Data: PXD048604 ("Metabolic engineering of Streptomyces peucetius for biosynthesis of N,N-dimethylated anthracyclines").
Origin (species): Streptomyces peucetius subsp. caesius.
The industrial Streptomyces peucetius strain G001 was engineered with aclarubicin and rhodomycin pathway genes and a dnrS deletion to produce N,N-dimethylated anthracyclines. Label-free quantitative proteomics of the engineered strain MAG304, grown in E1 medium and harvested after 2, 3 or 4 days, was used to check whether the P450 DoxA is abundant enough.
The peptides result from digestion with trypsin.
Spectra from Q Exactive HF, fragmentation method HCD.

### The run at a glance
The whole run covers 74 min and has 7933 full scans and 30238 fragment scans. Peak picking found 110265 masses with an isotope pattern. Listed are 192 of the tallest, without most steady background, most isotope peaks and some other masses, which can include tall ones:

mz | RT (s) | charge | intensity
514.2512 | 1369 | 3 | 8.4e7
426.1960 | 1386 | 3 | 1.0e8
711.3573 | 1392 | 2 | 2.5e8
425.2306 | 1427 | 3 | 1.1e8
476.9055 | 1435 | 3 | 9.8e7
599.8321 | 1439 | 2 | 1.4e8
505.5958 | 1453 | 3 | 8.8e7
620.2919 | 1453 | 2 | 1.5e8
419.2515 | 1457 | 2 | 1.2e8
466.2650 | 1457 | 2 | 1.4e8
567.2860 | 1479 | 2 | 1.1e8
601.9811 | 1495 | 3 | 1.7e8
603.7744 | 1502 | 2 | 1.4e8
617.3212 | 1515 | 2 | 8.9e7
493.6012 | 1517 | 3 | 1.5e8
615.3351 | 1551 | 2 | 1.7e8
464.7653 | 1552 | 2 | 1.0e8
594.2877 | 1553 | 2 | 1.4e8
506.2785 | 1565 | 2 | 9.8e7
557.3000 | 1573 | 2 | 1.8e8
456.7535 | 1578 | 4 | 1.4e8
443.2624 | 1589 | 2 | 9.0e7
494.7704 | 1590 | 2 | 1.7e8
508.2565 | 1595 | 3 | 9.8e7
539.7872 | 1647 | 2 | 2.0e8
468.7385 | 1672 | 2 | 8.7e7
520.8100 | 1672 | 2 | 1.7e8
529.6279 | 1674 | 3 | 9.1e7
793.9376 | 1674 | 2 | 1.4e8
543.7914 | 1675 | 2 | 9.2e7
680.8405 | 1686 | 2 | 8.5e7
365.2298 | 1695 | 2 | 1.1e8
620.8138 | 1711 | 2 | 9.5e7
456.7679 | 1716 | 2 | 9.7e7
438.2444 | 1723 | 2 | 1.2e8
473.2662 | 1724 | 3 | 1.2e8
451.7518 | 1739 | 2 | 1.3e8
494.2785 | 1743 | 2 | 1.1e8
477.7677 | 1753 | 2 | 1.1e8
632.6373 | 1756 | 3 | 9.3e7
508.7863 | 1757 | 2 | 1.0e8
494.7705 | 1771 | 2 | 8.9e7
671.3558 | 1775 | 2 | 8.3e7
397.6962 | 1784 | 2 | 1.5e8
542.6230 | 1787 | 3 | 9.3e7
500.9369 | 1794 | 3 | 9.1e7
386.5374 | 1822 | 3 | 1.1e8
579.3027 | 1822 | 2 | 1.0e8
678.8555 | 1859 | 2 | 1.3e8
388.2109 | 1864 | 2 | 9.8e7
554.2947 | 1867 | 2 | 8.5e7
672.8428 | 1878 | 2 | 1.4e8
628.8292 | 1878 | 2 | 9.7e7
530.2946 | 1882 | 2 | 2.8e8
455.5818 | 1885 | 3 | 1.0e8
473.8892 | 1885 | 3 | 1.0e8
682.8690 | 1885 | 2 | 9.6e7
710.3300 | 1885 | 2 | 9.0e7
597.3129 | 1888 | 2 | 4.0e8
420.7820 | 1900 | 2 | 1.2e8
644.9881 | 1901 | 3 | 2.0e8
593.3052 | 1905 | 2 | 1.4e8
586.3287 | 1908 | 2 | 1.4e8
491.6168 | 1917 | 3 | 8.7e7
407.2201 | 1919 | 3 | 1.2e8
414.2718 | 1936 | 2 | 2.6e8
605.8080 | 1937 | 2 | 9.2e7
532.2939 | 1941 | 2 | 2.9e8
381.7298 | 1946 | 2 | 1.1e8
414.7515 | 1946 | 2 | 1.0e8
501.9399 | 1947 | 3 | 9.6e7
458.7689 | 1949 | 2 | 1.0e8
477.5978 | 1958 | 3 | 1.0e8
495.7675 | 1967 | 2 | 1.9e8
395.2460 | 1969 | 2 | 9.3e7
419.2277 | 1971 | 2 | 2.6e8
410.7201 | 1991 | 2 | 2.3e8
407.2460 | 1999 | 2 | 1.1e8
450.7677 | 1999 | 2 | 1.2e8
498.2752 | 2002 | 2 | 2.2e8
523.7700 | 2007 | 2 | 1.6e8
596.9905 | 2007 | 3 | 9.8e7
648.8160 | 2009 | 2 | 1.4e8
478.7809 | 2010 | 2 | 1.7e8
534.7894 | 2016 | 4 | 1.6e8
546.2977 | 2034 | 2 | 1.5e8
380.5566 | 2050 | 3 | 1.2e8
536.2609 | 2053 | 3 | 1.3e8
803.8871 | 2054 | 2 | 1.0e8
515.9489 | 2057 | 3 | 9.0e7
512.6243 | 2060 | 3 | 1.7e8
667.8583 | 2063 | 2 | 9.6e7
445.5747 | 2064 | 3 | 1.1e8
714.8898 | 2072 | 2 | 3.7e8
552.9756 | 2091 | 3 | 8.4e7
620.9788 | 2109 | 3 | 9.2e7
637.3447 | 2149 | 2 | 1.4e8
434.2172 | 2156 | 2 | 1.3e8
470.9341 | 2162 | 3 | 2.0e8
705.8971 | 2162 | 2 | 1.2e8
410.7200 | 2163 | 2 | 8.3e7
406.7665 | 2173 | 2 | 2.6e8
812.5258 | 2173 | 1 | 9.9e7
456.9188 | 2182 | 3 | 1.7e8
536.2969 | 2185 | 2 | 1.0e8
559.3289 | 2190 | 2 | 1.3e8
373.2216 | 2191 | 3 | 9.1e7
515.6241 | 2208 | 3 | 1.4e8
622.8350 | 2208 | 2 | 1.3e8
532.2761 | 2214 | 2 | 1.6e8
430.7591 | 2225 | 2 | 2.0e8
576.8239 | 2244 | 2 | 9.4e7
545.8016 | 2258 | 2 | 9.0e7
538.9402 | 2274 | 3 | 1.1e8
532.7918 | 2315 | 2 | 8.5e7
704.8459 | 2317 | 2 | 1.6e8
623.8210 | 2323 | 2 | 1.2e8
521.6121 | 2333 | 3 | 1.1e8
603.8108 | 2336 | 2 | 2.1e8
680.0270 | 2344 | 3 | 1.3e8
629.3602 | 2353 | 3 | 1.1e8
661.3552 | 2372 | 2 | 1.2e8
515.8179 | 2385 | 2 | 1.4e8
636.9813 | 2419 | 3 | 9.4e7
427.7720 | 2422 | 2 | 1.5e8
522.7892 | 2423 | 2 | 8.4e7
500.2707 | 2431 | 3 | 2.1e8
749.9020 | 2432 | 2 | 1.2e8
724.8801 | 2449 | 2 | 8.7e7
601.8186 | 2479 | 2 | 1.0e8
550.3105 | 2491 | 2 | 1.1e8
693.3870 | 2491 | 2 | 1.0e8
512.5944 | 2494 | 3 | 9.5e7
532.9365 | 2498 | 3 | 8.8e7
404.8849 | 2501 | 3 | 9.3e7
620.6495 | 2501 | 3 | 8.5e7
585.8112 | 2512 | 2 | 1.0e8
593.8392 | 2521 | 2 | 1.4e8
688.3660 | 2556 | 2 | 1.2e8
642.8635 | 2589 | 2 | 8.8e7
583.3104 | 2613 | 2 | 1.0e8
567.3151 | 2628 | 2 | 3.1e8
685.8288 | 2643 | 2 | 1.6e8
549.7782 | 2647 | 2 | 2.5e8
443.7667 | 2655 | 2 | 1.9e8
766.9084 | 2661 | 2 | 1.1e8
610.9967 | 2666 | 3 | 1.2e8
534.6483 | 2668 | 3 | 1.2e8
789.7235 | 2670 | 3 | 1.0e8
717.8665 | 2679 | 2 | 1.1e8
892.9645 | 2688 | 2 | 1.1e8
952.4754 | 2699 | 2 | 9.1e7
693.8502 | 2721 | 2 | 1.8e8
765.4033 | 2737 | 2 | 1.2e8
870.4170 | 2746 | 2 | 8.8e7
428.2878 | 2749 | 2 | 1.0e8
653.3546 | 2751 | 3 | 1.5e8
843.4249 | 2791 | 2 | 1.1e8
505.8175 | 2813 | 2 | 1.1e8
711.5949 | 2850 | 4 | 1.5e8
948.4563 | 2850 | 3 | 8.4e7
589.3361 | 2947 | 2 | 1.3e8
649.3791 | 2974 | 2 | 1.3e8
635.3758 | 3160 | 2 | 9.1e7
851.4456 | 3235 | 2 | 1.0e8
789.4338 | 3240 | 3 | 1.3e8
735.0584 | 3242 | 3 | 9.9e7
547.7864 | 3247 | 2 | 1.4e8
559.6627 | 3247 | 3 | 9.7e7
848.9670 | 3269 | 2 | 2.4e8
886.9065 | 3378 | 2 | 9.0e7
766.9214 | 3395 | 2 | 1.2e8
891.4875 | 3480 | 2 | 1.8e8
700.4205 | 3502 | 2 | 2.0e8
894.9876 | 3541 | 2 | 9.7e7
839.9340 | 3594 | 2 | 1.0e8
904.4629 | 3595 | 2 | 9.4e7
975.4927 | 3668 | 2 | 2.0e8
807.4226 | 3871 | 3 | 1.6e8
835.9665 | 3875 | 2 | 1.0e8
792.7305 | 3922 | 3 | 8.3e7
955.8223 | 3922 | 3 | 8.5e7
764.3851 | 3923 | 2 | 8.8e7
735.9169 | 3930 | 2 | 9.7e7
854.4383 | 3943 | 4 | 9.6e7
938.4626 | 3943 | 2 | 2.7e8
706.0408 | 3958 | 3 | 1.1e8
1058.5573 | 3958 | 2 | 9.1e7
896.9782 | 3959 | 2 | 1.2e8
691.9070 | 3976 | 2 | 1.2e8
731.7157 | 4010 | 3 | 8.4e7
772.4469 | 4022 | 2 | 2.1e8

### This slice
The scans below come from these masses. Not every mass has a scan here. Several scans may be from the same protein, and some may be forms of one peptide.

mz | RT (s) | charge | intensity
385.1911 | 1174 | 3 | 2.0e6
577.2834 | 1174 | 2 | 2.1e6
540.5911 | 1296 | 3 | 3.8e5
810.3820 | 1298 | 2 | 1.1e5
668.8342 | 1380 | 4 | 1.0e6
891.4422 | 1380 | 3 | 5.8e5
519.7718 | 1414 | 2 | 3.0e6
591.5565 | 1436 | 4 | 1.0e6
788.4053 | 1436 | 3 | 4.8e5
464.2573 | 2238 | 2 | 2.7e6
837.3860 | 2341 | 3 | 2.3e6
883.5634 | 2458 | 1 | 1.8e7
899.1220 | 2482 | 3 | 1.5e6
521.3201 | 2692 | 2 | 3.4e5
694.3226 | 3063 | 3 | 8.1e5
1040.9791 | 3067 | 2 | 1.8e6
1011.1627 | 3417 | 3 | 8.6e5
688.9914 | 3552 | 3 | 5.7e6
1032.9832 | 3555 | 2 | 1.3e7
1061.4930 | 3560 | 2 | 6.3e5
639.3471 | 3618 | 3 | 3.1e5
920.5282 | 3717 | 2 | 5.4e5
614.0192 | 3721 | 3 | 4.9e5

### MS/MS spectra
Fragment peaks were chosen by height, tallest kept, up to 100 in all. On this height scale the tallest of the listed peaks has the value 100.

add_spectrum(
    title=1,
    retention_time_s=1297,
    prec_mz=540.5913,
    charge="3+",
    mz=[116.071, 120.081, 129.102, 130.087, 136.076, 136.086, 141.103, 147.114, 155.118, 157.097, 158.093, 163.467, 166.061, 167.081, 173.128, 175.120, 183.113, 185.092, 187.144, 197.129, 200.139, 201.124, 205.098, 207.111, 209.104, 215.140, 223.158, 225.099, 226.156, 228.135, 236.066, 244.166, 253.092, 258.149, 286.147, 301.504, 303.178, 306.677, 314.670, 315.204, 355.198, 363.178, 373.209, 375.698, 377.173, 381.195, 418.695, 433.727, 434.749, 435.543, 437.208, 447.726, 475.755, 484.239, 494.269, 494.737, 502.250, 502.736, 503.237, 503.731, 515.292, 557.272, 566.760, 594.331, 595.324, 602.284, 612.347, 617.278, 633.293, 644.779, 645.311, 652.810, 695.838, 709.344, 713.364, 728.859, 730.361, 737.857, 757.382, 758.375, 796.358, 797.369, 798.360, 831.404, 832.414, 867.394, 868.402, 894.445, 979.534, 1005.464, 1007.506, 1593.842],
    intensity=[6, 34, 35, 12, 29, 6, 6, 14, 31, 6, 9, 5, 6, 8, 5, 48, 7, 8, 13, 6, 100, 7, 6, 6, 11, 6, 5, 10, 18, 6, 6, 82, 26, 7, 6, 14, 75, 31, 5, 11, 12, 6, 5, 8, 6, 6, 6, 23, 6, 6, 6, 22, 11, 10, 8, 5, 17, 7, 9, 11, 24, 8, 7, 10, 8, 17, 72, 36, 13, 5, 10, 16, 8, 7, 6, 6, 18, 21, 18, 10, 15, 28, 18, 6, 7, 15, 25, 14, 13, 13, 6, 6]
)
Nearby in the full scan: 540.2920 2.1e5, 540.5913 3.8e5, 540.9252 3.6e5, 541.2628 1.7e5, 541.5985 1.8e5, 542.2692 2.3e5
Suggested sequence: DHKYGSTTIDEEPK
Match probability: 0.99
Ion assignments:
| m/z | ion |
|---|---|
| 129.10 | y1-H2O |
| 130.09 | y1-NH3 |
| 136.08 | Imm-Y |
| 147.11 | y1 |
| 225.10 | a2 |
| 226.16 | y2-H2O |
| 244.17 | y2 |
| 253.09 | b2 |
| 355.20 | y3-H2O |
| 363.18 | b3-H2O |
| 373.21 | y3 |
| 381.20 | b3 |
| 484.24 | y4-H2O |
| 502.25 | y4 |
| 617.28 | y5 |
| 730.36 | y6 |
| 831.40 | y7 |

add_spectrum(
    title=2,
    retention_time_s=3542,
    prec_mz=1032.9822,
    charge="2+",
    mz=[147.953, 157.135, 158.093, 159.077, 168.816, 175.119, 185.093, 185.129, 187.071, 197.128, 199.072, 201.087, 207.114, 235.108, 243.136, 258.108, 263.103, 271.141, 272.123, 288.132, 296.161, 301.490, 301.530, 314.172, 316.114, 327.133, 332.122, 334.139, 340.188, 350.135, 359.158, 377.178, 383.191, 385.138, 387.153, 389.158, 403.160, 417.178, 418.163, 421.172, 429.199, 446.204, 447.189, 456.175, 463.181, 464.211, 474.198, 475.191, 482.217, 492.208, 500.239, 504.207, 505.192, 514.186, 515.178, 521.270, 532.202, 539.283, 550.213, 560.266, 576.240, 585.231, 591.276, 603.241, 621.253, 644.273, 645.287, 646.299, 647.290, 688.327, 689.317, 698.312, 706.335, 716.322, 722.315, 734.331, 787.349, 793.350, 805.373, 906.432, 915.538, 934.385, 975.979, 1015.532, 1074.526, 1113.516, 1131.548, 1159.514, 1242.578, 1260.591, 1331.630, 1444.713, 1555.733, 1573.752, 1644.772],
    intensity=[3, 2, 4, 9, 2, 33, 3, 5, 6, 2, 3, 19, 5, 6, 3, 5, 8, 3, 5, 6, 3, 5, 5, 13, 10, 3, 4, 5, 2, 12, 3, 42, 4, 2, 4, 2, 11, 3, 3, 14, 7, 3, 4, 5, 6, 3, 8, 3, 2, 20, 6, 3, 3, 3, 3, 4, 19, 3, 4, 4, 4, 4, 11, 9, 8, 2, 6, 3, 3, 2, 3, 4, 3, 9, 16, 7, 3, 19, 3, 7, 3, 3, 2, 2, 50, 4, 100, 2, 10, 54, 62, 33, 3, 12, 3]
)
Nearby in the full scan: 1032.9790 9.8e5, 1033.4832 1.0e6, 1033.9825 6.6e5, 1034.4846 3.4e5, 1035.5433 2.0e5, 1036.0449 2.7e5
Suggested sequence: ASFDAELAEGPALAMVDSDR
Match probability: 0.99
Ion assignments:
| m/z | ion |
|---|---|
| 157.14 | int LA-CO |
| 158.09 | y1-NH3 |
| 159.08 | b2 |
| 175.12 | y1 |
| 185.13 | int LA |
| 187.07 | int DA |
| 201.09 | int AE |
| 207.11 | int SF-CO |
| 235.11 | int SF |
| 243.14 | int EL |
| 258.11 | int AEG |
| 263.10 | int FD |
| 288.13 | b3-H2O |
| 296.16 | int AEL-H2O |
| 314.17 | int AEL |
| 316.11 | int DAE |
| 332.12 | int SFD-H2O |
| 334.14 | int FDA |
| 350.14 | int SFD |
| 377.18 | y3 |
| 403.16 | b4-H2O |
| 417.18 | int AMVD |
| 421.17 | b4 |
| 429.20 | int DAEL |
| 463.18 | int FDAE |
| 464.21 | a5 |
| 474.20 | b5-H2O |
| 492.21 | b5 |
| 591.28 | y5 |
| 603.24 | b6-H2O |
| 621.25 | b6 |
| 716.32 | b7-H2O |
| 722.32 | y6 |
| 734.33 | b7 |
| 793.35 | y7 |
| 805.37 | b8 |
| 906.43 | y8 |
| 1074.53 | y10 |
| 1131.55 | y11 |
| 1242.58 | y12-H2O |
| 1260.59 | y12 |
| 1331.63 | y13 |
| 1444.71 | y14 |
| 1573.75 | b16 |

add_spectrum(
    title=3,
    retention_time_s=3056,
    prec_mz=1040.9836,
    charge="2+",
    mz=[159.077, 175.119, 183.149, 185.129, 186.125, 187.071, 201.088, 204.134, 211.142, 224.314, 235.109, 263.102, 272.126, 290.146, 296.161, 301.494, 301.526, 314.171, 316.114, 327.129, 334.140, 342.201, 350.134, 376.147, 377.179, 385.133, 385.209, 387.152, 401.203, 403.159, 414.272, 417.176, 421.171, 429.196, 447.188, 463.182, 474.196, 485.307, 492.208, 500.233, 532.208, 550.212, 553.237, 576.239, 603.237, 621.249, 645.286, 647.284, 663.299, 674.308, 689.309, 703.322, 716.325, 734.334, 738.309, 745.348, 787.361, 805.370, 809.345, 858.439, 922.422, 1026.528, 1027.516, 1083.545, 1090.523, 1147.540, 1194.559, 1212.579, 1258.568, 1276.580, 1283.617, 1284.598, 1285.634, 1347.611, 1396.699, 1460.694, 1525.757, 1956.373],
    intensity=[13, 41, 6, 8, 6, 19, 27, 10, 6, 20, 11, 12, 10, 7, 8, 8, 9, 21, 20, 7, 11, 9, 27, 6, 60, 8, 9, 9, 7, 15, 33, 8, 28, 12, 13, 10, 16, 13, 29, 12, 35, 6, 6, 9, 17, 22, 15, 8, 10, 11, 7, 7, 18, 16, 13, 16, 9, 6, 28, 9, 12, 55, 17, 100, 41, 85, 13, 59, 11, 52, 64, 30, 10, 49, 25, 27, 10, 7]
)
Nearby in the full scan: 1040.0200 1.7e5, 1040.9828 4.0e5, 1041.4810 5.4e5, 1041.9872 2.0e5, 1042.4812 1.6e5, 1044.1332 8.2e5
Compared with scan 2, this peptide measures about 16.00 Da heavier. Shared peaks include scan 2's b2, b4, b5, b6, b7, b8, y1 and y3. Moved by the same mass: that scan's y6 to 738.31, y7 to 809.35, y8 to 922.42, y10 to 1090.52, y11 to 1147.54.
Suggested sequence: ASFDAELAEGPALAM[+15.9949]VDSDR
Match probability: 0.98
Ion assignments:
| m/z | ion |
|---|---|
| 159.08 | b2 |
| 175.12 | y1 |
| 185.13 | int LA |
| 187.07 | int DA |
| 201.09 | int AE |
| 235.11 | int SF |
| 263.10 | int FD |
| 290.15 | y2 |
| 296.16 | int AEL-H2O |
| 314.17 | int AEL |
| 316.11 | int DAE |
| 334.14 | int FDA |
| 350.13 | int SFD |
| 377.18 | y3 |
| 385.21 | int AELA |
| 403.16 | b4-H2O |
| 421.17 | b4 |
| 429.20 | int DAEL |
| 463.18 | int FDAE |
| 474.20 | b5-H2O |
| 492.21 | b5 |
| 603.24 | b6-H2O |
| 621.25 | b6 |
| 674.31 | y13++ |
| 716.33 | b7-H2O |
| 734.33 | b7 |
| 738.31 | y6 |
| 745.35 | y7-CH4SO |
| 787.36 | b8-H2O |
| 805.37 | b8 |
| 809.35 | y7 |
| 922.42 | y8 |
| 1083.55 | y11-CH4SO |
| 1090.52 | y10 |
| 1147.54 | y11 |
| 1212.58 | y12-CH4SO |
| 1258.57 | y12-H2O |
| 1276.58 | y12 |
| 1283.62 | y13-CH4SO |
| 1347.61 | y13 |
| 1396.70 | y14-CH4SO |
| 1460.69 | y14 |
| 1525.76 | b16-CH4SO |

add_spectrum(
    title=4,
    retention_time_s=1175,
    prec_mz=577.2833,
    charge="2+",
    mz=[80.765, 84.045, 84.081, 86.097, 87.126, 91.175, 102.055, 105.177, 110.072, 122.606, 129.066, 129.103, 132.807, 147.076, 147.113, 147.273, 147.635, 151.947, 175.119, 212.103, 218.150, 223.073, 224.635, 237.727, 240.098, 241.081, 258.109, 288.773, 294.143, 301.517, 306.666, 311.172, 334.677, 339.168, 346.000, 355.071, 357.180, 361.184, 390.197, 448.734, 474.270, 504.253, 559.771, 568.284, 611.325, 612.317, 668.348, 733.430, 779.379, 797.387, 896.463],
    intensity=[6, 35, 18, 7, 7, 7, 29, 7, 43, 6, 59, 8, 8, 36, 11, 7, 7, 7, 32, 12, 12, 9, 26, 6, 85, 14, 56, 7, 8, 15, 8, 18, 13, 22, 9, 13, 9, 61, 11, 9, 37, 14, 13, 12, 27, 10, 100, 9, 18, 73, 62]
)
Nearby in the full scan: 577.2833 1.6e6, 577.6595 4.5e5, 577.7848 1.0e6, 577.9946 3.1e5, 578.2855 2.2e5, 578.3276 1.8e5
Suggested sequence: EQVEGHLGER
Match probability: 0.99
Ion assignments:
| m/z | ion |
|---|---|
| 84.05 | Imm-E-H2O |
| 86.10 | Imm-L/I |
| 102.06 | a1 |
| 110.07 | Imm-H |
| 175.12 | y1 |
| 240.10 | b2-H2O |
| 241.08 | b2-NH3 |
| 258.11 | b2 |
| 334.68 | y6++ |
| 339.17 | b3-H2O |
| 357.18 | b3 |
| 361.18 | y3 |
| 390.20 | y7-H2O++ |
| 448.73 | y8++ |
| 474.27 | y4 |
| 504.25 | y9-NH3++ |
| 568.28 | p-H2O++ |
| 611.33 | y5 |
| 668.35 | y6 |
| 779.38 | y7-H2O |
| 797.39 | y7 |
| 896.46 | y8 |

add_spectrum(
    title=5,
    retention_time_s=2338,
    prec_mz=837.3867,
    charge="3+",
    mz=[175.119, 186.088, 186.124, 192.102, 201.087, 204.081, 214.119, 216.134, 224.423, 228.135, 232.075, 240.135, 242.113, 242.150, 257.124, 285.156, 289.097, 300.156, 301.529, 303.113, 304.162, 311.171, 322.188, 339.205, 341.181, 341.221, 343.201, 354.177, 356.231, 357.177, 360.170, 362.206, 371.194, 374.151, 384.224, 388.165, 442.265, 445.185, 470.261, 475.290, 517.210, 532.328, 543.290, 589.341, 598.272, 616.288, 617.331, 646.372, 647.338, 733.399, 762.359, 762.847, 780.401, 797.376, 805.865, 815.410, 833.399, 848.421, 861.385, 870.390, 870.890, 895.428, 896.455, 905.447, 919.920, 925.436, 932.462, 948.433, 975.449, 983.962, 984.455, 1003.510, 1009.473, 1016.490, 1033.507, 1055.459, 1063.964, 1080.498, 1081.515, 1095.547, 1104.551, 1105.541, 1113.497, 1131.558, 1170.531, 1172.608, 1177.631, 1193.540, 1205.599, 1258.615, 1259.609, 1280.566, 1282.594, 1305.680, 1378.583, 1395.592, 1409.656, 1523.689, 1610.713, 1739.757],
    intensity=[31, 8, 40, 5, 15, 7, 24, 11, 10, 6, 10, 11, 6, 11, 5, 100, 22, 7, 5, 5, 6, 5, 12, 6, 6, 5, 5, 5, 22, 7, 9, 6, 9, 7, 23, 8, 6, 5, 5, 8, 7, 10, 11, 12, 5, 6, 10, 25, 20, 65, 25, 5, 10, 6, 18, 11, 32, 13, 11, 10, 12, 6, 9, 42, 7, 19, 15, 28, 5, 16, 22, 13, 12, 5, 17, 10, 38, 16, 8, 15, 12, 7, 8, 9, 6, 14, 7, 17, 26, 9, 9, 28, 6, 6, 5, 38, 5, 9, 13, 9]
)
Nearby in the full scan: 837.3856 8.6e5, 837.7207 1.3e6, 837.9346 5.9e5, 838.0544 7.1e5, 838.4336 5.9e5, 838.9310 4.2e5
Suggested sequence: AVNVC[+57.0215]AGVESKDSC[+57.0215]QGDSGGPLFR
Match probability: 0.99
Ion assignments:
| m/z | ion |
|---|---|
| 175.12 | y1 |
| 186.12 | int VN-CO |
| 204.08 | int C[+57.0215]A-CO |
| 214.12 | int VN |
| 216.13 | int SK |
| 228.14 | int AGV |
| 232.08 | int C[+57.0215]A |
| 285.16 | b3 |
| 289.10 | int C[+57.0215]Q |
| 322.19 | y2 |
| 356.23 | a4 |
| 357.18 | int AGVE |
| 374.15 | int NVC[+57.0215] |
| 384.22 | b4 |
| 388.17 | int VC[+57.0215]AG |
| 445.19 | int NVC[+57.0215]A |
| 532.33 | y4 |
| 589.34 | y5 |
| 598.27 | b6-NH3 |
| 646.37 | y6 |
| 733.40 | y7 |
| 762.36 | y14++ |
| 805.87 | y15++ |
| 848.42 | y8 |
| 861.39 | y16-H2O++ |
| 870.39 | y16++ |
| 870.89 | y16++ isotope |
| 905.45 | y9 |
| 919.92 | y17++ |
| 948.43 | y18++ |
| 975.45 | y19-NH3++ |
| 983.96 | y19++ |
| 1016.49 | y10-NH3 |
| 1033.51 | y10 |
| 1055.46 | y20-NH3++ |
| 1063.96 | y20++ |
| 1113.50 | y21++ |
| 1170.53 | y22++ |
| 1193.54 | y11 |
| 1280.57 | y12 |
| 1378.58 | y13-NH3 |
| 1395.59 | y13 |
| 1523.69 | y14 |
| 1610.71 | y15 |
| 1739.76 | y16 |
Likely co-fragmented peptide: ANASAYGLGASVYTGDR, 2+, precursor 836.90. Ions: b2 186.09, b3 257.12, y7 797.38, y9 925.44, y11 1095.55

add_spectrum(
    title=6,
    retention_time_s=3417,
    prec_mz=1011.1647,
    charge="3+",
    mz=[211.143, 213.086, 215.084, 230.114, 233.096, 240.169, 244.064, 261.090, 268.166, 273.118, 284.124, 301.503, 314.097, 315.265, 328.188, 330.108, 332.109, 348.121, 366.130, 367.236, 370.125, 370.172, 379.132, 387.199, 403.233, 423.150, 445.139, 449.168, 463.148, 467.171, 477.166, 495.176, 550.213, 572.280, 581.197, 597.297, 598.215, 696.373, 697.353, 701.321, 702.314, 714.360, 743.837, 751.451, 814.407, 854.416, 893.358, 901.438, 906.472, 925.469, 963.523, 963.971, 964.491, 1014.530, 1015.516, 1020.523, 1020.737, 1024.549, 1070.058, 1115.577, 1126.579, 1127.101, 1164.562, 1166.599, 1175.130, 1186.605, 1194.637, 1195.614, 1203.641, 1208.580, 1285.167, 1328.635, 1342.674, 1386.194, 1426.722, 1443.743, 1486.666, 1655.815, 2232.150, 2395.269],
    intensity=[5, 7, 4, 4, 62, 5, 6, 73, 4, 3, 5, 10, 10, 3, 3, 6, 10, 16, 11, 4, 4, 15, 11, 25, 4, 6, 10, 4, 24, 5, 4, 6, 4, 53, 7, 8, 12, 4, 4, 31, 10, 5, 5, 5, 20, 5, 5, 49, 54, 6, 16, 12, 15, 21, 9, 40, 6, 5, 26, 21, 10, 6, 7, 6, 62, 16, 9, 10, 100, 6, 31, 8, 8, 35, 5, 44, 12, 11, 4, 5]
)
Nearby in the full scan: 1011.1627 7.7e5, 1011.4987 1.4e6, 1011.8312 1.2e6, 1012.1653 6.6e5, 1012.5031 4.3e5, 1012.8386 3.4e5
Suggested sequence: MESDYGPIVLDRPDGSLATLSIEGQPDR
Match probability: 0.99
Ion assignments:
| m/z | ion |
|---|---|
| 211.14 | int PI |
| 213.09 | int PD |
| 233.10 | a2 |
| 261.09 | b2 |
| 268.17 | int GPI |
| 273.12 | y2-NH3 |
| 314.10 | int ESD-H2O |
| 328.19 | int VLD |
| 330.11 | b3-H2O |
| 332.11 | int ESD |
| 348.12 | b3 |
| 366.13 | int SDY |
| 367.24 | int GPIV |
| 370.17 | y3-NH3 |
| 387.20 | y3 |
| 423.15 | int SDYG |
| 445.14 | b4-H2O |
| 463.15 | b4 |
| 495.18 | int ESDY |
| 572.28 | y5 |
| 701.32 | y6 |
| 814.41 | y7 |
| 893.36 | b8 |
| 901.44 | y8 |
| 906.47 | y17++ |
| 963.97 | y18++ |
| 1014.53 | y9 |
| 1020.52 | y19++ |
| 1070.06 | y20++ |
| 1115.58 | y10 |
| 1166.60 | y22-NH3++ |
| 1175.13 | y22++ |
| 1186.61 | y11 |
| 1194.64 | y23-H2O++ |
| 1203.64 | y23++ |
| 1285.17 | y24++ |
| 1342.67 | y25++ |
| 1386.19 | y26++ |
| 1426.72 | y14-NH3 |
| 1443.74 | y14 |
| 1655.82 | y16 |

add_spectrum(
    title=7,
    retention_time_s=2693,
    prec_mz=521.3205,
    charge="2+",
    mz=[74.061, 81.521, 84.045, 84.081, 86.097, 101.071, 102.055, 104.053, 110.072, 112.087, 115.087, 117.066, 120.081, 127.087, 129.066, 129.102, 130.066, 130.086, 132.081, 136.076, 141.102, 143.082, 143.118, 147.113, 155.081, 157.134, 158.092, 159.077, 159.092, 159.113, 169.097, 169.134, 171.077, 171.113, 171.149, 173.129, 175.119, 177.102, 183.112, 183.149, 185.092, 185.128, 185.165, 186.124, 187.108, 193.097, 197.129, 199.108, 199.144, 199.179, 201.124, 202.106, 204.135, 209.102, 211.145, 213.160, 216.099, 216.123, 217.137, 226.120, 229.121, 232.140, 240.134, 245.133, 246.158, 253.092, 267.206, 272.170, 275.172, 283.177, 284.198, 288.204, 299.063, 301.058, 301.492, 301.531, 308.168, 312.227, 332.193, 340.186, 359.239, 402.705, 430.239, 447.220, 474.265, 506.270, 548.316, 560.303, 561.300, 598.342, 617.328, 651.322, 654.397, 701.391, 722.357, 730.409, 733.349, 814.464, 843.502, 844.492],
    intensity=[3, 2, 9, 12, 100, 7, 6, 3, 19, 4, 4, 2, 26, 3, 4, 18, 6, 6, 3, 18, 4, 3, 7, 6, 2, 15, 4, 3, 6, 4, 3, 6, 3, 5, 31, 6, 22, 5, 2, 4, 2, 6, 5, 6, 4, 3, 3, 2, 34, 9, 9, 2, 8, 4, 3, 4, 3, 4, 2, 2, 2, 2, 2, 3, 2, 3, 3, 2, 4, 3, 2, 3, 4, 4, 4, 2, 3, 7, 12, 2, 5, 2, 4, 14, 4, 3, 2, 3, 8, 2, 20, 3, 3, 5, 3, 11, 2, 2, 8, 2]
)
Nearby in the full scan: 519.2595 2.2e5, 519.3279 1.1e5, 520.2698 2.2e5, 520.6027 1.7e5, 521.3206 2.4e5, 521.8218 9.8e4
Suggested sequence: VVILGLN[+0.9840]GAGK
Match probability: 0.99
Source protein: ATP-binding cassette domain-containing protein (OGH68_08020, A0ABY6I364)
Ion assignments:
| m/z | ion |
|---|---|
| 84.08 | Imm-K-NH3 |
| 86.10 | Imm-L/I |
| 129.10 | y1-H2O |
| 130.09 | y1-NH3 |
| 147.11 | y1 |
| 171.15 | a2 |
| 186.12 | y2-H2O |
| 187.11 | y2-NH3 |
| 199.14 | b2 |
| 204.14 | y2 |
| 275.17 | y3 |
| 284.20 | int ILG |
| 312.23 | b3 |
| 332.19 | y4 |
| 447.22 | y5 |
| 560.30 | y6 |
| 617.33 | y7 |
| 730.41 | y8 |
| 843.50 | y9 |

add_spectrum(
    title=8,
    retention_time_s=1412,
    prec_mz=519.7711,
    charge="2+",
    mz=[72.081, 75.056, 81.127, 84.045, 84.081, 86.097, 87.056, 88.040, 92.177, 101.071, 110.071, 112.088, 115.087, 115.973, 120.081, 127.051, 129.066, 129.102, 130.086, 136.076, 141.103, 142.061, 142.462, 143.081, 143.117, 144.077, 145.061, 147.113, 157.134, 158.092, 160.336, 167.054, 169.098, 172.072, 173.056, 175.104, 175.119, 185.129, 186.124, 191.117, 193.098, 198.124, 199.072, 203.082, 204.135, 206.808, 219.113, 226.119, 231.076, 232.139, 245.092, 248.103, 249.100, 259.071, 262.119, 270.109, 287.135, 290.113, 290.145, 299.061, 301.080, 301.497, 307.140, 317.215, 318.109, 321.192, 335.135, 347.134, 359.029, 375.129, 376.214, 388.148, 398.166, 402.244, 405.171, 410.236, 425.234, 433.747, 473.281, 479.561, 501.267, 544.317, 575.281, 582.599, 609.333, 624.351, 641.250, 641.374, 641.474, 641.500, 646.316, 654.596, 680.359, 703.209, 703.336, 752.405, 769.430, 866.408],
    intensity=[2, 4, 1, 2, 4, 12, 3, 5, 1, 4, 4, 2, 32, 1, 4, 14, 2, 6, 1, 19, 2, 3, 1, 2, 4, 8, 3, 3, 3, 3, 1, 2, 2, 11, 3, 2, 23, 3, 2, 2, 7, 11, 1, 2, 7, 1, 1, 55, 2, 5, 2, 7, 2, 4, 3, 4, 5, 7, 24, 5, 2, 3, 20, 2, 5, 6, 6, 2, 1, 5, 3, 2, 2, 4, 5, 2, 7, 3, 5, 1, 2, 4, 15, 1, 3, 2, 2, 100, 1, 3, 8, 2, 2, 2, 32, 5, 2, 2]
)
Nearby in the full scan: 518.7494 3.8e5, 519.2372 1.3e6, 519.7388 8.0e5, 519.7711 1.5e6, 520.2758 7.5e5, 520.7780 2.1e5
Suggested sequence: GDPQPAAGLGR
Match probability: 0.99
Ion assignments:
| m/z | ion |
|---|---|
| 84.05 | Imm-Q-NH3 |
| 86.10 | Imm-L/I |
| 88.04 | Imm-D |
| 101.07 | Imm-Q |
| 112.09 | Imm-R-NH3 |
| 145.06 | a2 |
| 158.09 | y1-NH3 |
| 173.06 | b2 |
| 175.12 | y1 |
| 232.14 | y2 |
| 270.11 | b3 |
| 321.19 | y7++ |
| 398.17 | b4 |
| 402.24 | y4 |
| 410.24 | int PAAGL |
| 425.23 | y9-NH3++ |
| 433.75 | y9++ |
| 473.28 | y5 |
| 544.32 | y6 |
| 624.35 | y7-NH3 |
| 641.37 | y7 |
| 752.41 | y8-NH3 |
| 769.43 | y8 |

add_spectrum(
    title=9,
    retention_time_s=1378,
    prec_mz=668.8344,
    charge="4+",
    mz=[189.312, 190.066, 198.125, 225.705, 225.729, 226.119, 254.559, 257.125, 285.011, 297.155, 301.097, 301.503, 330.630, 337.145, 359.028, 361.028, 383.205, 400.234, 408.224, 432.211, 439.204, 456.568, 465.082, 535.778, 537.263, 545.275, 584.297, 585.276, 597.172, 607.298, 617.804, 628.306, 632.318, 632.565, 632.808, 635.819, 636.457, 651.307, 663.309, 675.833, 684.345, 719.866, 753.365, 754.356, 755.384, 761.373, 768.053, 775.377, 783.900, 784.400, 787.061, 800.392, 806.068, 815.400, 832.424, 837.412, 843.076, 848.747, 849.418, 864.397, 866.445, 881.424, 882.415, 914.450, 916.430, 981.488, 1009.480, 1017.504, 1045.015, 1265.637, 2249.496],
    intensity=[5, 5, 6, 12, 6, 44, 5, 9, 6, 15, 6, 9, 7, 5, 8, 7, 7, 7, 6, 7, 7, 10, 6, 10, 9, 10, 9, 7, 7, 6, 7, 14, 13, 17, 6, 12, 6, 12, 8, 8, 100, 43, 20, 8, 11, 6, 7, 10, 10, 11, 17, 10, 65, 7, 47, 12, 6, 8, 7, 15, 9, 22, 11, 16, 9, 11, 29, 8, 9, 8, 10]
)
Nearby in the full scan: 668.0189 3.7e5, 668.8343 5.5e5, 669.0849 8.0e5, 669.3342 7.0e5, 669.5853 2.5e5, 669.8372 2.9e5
Suggested sequence: GAQGGGRPAEQPQAPAERPAQSMPQR
Match probability: 0.99
Ion assignments:
| m/z | ion |
|---|---|
| 198.13 | int QP-CO |
| 226.12 | int QP |
| 257.13 | b3 |
| 297.16 | int PQA |
| 383.21 | y3-NH3 |
| 400.23 | y3 |
| 432.21 | b10-H2O++ |
| 456.57 | y12+++ |
| 535.78 | y9++ |
| 617.80 | b13++ |
| 635.82 | y11++ |
| 651.31 | int PAEQPQ |
| 675.83 | y12-NH3++ |
| 684.35 | y12++ |
| 719.87 | y13++ |
| 768.05 | y21+++ |
| 775.38 | y14-NH3++ |
| 783.90 | y14++ |
| 784.40 | y14++ isotope |
| 787.06 | y22+++ |
| 806.07 | y23+++ |
| 832.42 | y15++ |
| 848.75 | y24+++ |
| 864.40 | b10-NH3 |
| 881.42 | b10 |
| 914.45 | y8 |
| 981.49 | a11 |
| 1009.48 | b11 |
| 1045.02 | y19++ |

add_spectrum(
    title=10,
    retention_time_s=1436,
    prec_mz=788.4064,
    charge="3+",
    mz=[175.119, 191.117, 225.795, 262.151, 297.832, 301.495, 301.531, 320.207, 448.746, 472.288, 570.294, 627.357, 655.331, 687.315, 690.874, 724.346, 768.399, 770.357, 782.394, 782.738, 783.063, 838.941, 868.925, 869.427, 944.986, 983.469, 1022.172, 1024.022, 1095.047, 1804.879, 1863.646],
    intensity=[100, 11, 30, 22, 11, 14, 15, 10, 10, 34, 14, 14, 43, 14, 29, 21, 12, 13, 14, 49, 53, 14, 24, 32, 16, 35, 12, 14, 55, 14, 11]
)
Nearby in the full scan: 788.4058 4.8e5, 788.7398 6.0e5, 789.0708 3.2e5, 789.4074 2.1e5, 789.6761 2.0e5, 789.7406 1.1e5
Suggested sequence: KAAEARPTAAQERPGAAPGGWDR
Match probability: 0.90
Ion assignments:
| m/z | ion |
|---|---|
| 175.12 | y1 |
| 448.75 | b9++ |
| 570.29 | y11++ |
| 627.36 | b6 |
| 687.32 | y6 |
| 690.87 | b13++ |
| 782.39 | p-H2O+++ |
| 782.74 | p-NH3+++ |
| 838.94 | b17++ |
| 868.93 | y17++ |
| 869.43 | y17++ isotope |
| 983.47 | y10 |
| 1095.05 | b22++ |

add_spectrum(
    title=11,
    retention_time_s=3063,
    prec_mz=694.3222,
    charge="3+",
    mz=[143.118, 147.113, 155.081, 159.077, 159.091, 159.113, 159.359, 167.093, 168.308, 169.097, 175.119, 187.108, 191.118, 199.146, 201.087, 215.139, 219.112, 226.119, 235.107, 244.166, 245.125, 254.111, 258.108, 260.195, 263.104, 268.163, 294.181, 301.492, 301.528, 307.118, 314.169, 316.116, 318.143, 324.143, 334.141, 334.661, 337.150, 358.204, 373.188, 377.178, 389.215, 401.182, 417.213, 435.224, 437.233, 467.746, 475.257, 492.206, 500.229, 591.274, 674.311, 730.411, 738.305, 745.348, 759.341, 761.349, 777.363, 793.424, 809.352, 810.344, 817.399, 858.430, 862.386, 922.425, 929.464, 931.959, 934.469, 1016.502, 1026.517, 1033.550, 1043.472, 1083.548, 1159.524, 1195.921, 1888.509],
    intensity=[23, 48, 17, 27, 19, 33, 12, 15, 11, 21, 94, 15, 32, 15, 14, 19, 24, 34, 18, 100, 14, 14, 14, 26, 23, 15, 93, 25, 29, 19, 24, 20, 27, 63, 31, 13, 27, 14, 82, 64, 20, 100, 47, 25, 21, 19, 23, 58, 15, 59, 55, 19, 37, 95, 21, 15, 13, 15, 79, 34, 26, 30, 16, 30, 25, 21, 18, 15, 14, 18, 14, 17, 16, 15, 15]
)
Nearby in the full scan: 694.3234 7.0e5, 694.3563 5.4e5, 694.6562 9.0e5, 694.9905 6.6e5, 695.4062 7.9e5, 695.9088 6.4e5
The same neutral mass as scan 3, in a different charge state and at about the same time. Recurring here: scan 3's b2, b5, y1, y3, y6, y7, y8 and y13++.
Suggested sequence: ASFDAELAEGPALAM[+15.9949]VDSDR
Match probability: 0.90
Ion assignments:
| m/z | ion |
|---|---|
| 159.08 | b2 |
| 175.12 | y1 |
| 226.12 | int GPA |
| 258.11 | int AEG |
| 314.17 | int AEL |
| 316.12 | int DAE |
| 334.14 | int FDA |
| 377.18 | y3 |
| 492.21 | b5 |
| 591.27 | y5 |
| 674.31 | y13++ |
| 738.31 | y6 |
| 745.35 | y7-CH4SO |
| 809.35 | y7 |
| 858.43 | y8-CH4SO |
| 922.43 | y8 |
| 929.46 | y9-CH4SO |
| 1026.52 | y10-CH4SO |
| 1083.55 | y11-CH4SO |
| 1159.52 | b12 |

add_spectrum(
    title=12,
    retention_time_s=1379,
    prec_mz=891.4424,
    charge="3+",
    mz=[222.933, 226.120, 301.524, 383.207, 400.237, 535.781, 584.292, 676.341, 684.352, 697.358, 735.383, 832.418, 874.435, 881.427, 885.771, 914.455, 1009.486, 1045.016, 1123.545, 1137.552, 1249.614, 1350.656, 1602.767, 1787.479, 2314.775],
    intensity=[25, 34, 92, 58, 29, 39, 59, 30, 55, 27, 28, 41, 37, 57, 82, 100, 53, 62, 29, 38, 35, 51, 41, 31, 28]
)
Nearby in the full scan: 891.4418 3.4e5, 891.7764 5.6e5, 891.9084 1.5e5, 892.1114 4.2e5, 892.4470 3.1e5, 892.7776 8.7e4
Same neutral mass as scan 9, at another charge and at about the same time. Recurring here: scan 9's b10, b11, y3, y8, y9++, y12++, y15++ and y19++.
Suggested sequence: GAQGGGRPAEQPQAPAERPAQSMPQR
Match probability: 0.90
Ion assignments:
| m/z | ion |
|---|---|
| 226.12 | int QP |
| 383.21 | y3-NH3 |
| 400.24 | y3 |
| 535.78 | y9++ |
| 584.29 | b7 |
| 684.35 | y12++ |
| 832.42 | y15++ |
| 881.43 | b10 |
| 885.77 | p-NH3+++ |
| 914.46 | y8 |
| 1009.49 | b11 |
| 1045.02 | y19++ |
| 1249.61 | b25++ |
| 1350.66 | y12-NH3 |
| 1602.77 | b17 |

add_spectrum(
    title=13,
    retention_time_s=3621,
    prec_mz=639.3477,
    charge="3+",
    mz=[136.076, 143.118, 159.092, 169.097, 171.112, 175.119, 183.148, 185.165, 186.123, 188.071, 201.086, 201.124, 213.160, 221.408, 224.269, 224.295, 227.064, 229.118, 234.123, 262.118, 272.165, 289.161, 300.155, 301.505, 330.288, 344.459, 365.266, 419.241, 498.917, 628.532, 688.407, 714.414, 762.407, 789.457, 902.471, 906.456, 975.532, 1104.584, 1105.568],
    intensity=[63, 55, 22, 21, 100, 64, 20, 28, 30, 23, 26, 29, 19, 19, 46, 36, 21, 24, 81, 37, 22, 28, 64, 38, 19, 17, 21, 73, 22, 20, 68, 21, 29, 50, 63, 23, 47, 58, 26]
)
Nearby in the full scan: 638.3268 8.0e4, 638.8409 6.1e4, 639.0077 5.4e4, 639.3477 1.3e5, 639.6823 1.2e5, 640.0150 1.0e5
Suggested sequence: VAEVLDGKEWTGLVPFR
Match probability: 0.99
Ion assignments:
| m/z | ion |
|---|---|
| 143.12 | a2 |
| 159.09 | Imm-W |
| 171.11 | b2 |
| 175.12 | y1 |
| 185.17 | int VL-CO |
| 186.12 | int GK |
| 201.09 | int AE |
| 201.12 | int EV-CO |
| 213.16 | int VL |
| 229.12 | int EV |
| 272.17 | a3 |
| 300.16 | b3 |
| 419.24 | y3 |
| 688.41 | y6 |
| 789.46 | y7 |
| 975.53 | y8 |
| 1104.58 | y9 |

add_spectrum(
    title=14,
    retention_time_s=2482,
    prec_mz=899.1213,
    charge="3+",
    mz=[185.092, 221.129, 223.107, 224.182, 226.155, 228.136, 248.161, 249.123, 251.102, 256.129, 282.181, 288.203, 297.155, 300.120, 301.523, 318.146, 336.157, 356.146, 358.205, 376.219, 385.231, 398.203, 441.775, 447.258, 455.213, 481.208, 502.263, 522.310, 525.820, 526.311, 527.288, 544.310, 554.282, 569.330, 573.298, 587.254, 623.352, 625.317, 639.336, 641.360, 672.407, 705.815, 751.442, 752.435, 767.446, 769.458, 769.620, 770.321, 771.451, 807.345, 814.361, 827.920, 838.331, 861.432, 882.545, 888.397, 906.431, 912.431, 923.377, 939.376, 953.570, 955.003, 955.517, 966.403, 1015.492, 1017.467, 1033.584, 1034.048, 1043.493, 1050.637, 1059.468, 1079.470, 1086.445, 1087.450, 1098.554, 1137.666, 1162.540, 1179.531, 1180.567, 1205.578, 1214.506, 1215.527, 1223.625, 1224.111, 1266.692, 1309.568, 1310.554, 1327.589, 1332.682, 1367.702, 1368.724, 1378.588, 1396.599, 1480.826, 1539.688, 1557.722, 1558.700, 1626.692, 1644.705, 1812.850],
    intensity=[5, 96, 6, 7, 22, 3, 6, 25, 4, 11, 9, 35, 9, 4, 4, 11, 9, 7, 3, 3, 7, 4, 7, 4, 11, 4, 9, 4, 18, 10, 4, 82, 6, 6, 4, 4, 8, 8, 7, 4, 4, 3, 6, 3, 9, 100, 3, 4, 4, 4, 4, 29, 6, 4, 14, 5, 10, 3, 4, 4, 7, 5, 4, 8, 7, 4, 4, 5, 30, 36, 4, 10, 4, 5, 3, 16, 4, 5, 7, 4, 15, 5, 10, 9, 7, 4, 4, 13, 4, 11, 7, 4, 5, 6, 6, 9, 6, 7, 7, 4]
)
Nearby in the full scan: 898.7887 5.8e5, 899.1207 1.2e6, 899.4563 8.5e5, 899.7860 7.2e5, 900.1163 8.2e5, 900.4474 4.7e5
Suggested sequence: TFSYEGTHYQLTESPALPKPAQTK at M+1
Match probability: 0.99
Ion assignments:
| m/z | ion |
|---|---|
| 185.09 | int SP |
| 221.13 | a2 |
| 223.11 | int SY-CO |
| 226.16 | int PK |
| 248.16 | y2 |
| 249.12 | b2 |
| 251.10 | int SY |
| 256.13 | int SPA |
| 282.18 | int PAL |
| 297.16 | int PAQ |
| 318.15 | b3-H2O |
| 336.16 | b3 |
| 358.21 | y3-H2O |
| 376.22 | y3 |
| 385.23 | y7++ |
| 398.20 | int PAQT |
| 441.78 | y8++ |
| 447.26 | y4 |
| 481.21 | b4-H2O |
| 525.82 | y10++ |
| 527.29 | y5-NH3 |
| 544.31 | y5 |
| 569.33 | y11++ |
| 623.35 | int PKPAQT |
| 672.41 | y6 |
| 705.82 | b12-H2O++ |
| 751.44 | y7-H2O |
| 752.44 | y7-NH3 |
| 769.46 | y7 |
| 814.36 | b14-NH3++ |
| 882.55 | y8 |
| 923.38 | b8 |
| 953.57 | y9 |
| 955.00 | y17++ |
| 1033.58 | y10-NH3 |
| 1034.05 | y19++ |
| 1050.64 | y10 |
| 1086.45 | b9 |
| 1087.45 | b9 isotope |
| 1098.55 | y20++ |
| 1137.67 | y11 |
| 1214.51 | b10 |
| 1223.63 | y22++ |
| 1224.11 | b22++ |
| 1266.69 | y12 |
| 1309.57 | b11-H2O |
| 1310.55 | b11-NH3 |
| 1327.59 | b11 |
| 1480.83 | y14 |
| 1539.69 | b13-H2O |
| 1626.69 | b14-H2O |
| 1644.71 | b14 |

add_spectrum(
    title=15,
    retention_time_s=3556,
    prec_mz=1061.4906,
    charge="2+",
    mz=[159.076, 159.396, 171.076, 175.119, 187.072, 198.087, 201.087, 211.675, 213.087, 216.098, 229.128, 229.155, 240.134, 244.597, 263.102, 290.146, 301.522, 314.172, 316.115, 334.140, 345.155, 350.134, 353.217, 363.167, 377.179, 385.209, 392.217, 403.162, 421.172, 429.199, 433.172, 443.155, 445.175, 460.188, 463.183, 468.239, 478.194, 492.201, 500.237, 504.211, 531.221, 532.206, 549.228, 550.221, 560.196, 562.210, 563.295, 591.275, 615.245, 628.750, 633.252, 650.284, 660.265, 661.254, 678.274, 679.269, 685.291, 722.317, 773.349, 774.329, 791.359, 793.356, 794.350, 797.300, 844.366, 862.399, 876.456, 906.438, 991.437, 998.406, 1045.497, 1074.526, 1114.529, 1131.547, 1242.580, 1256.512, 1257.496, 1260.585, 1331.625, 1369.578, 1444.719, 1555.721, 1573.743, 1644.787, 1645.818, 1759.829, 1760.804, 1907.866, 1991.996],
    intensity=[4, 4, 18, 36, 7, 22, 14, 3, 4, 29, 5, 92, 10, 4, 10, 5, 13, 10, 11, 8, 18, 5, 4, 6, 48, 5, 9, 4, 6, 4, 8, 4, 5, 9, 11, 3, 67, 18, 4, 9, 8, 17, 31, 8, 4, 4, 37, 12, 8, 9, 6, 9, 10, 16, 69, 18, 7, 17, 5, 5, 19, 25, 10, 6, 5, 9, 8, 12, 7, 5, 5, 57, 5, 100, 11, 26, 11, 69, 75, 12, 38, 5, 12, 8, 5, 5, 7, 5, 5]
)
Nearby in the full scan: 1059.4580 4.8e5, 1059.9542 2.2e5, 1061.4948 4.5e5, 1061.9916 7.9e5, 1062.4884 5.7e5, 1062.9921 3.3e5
Suggested sequence: no reliable match

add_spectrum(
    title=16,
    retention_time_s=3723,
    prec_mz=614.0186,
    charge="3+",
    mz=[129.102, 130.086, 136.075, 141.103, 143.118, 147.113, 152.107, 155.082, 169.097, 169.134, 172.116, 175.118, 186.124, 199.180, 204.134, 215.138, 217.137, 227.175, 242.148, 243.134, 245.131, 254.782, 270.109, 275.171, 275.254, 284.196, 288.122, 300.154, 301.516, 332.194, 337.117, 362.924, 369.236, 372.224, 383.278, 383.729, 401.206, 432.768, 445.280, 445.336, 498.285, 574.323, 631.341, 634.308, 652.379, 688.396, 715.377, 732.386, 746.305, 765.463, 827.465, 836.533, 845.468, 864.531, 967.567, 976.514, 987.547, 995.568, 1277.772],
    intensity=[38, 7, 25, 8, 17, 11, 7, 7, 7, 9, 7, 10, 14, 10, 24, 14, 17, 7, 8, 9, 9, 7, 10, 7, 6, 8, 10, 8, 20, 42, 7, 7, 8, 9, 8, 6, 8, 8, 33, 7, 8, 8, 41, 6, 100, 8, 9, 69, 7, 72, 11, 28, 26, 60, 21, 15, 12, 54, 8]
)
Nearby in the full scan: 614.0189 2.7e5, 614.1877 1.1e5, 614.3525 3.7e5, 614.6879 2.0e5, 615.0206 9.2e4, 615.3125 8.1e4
Suggested sequence: LLRPGDLVMLTGELGAGK
Match probability: 0.99
Source protein: tRNA threonylcarbamoyladenosine biosynthesis protein TsaE (tsaE, A0ABY6IA26)
Ion assignments:
| m/z | ion |
|---|---|
| 129.10 | y1-H2O |
| 130.09 | y1-NH3 |
| 147.11 | y1 |
| 155.08 | int PG |
| 186.12 | y2-H2O |
| 199.18 | a2 |
| 204.13 | y2 |
| 215.14 | int LT |
| 217.14 | int ML-CO |
| 227.18 | b2 |
| 242.15 | int LGA |
| 243.13 | int EL |
| 245.13 | int ML |
| 270.11 | int PGD |
| 275.17 | y3 |
| 288.12 | int TGE |
| 300.15 | int GEL |
| 332.19 | y4 |
| 383.28 | b3 |
| 401.21 | int LTGE |
| 432.77 | b8++ |
| 445.28 | y5 |
| 498.29 | b9++ |
| 574.32 | y6 |
| 631.34 | y7 |
| 652.38 | b6 |
| 732.39 | y8 |
| 765.46 | b7 |
| 827.47 | y9-H2O |
| 836.53 | a8 |
| 845.47 | y9 |
| 864.53 | b8 |
| 976.51 | y10 |
| 995.57 | b9 |

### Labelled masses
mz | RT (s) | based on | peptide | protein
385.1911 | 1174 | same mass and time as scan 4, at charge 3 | EQVEGHLGER | -
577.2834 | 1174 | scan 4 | EQVEGHLGER | -
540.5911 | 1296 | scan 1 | DHKYGSTTIDEEPK | -
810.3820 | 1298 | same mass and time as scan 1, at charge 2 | DHKYGSTTIDEEPK | -
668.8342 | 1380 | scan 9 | GAQGGGRPAEQPQAPAERPAQSMPQR | -
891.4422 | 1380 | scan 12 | GAQGGGRPAEQPQAPAERPAQSMPQR | -
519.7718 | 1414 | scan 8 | GDPQPAAGLGR | -
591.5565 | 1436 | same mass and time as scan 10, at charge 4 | KAAEARPTAAQERPGAAPGGWDR | -
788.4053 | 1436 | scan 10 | KAAEARPTAAQERPGAAPGGWDR | -
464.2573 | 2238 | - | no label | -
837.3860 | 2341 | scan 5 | AVNVC[+57.0215]AGVESKDSC[+57.0215]QGDSGGPLFR | -
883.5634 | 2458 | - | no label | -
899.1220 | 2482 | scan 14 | TFSYEGTHYQLTESPALPKPAQTK at M+1 | -
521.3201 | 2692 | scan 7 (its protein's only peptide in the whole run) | VVILGLN[+0.9840]GAGK | ATP-binding cassette domain-containing protein (A0ABY6I364) (rests on one peptide)
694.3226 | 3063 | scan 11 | ASFDAELAEGPALAM[+15.9949]VDSDR | -
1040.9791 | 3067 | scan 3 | ASFDAELAEGPALAM[+15.9949]VDSDR | -
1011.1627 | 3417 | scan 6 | MESDYGPIVLDRPDGSLATLSIEGQPDR | -
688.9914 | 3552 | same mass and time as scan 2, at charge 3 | ASFDAELAEGPALAMVDSDR | -
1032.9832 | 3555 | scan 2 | ASFDAELAEGPALAMVDSDR | -
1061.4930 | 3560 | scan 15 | no label | -
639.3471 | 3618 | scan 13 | VAEVLDGKEWTGLVPFR | -
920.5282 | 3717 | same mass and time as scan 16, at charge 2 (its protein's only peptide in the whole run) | LLRPGDLVMLTGELGAGK | tsaE (rests on one peptide)
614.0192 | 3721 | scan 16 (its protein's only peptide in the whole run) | LLRPGDLVMLTGELGAGK | tsaE (rests on one peptide)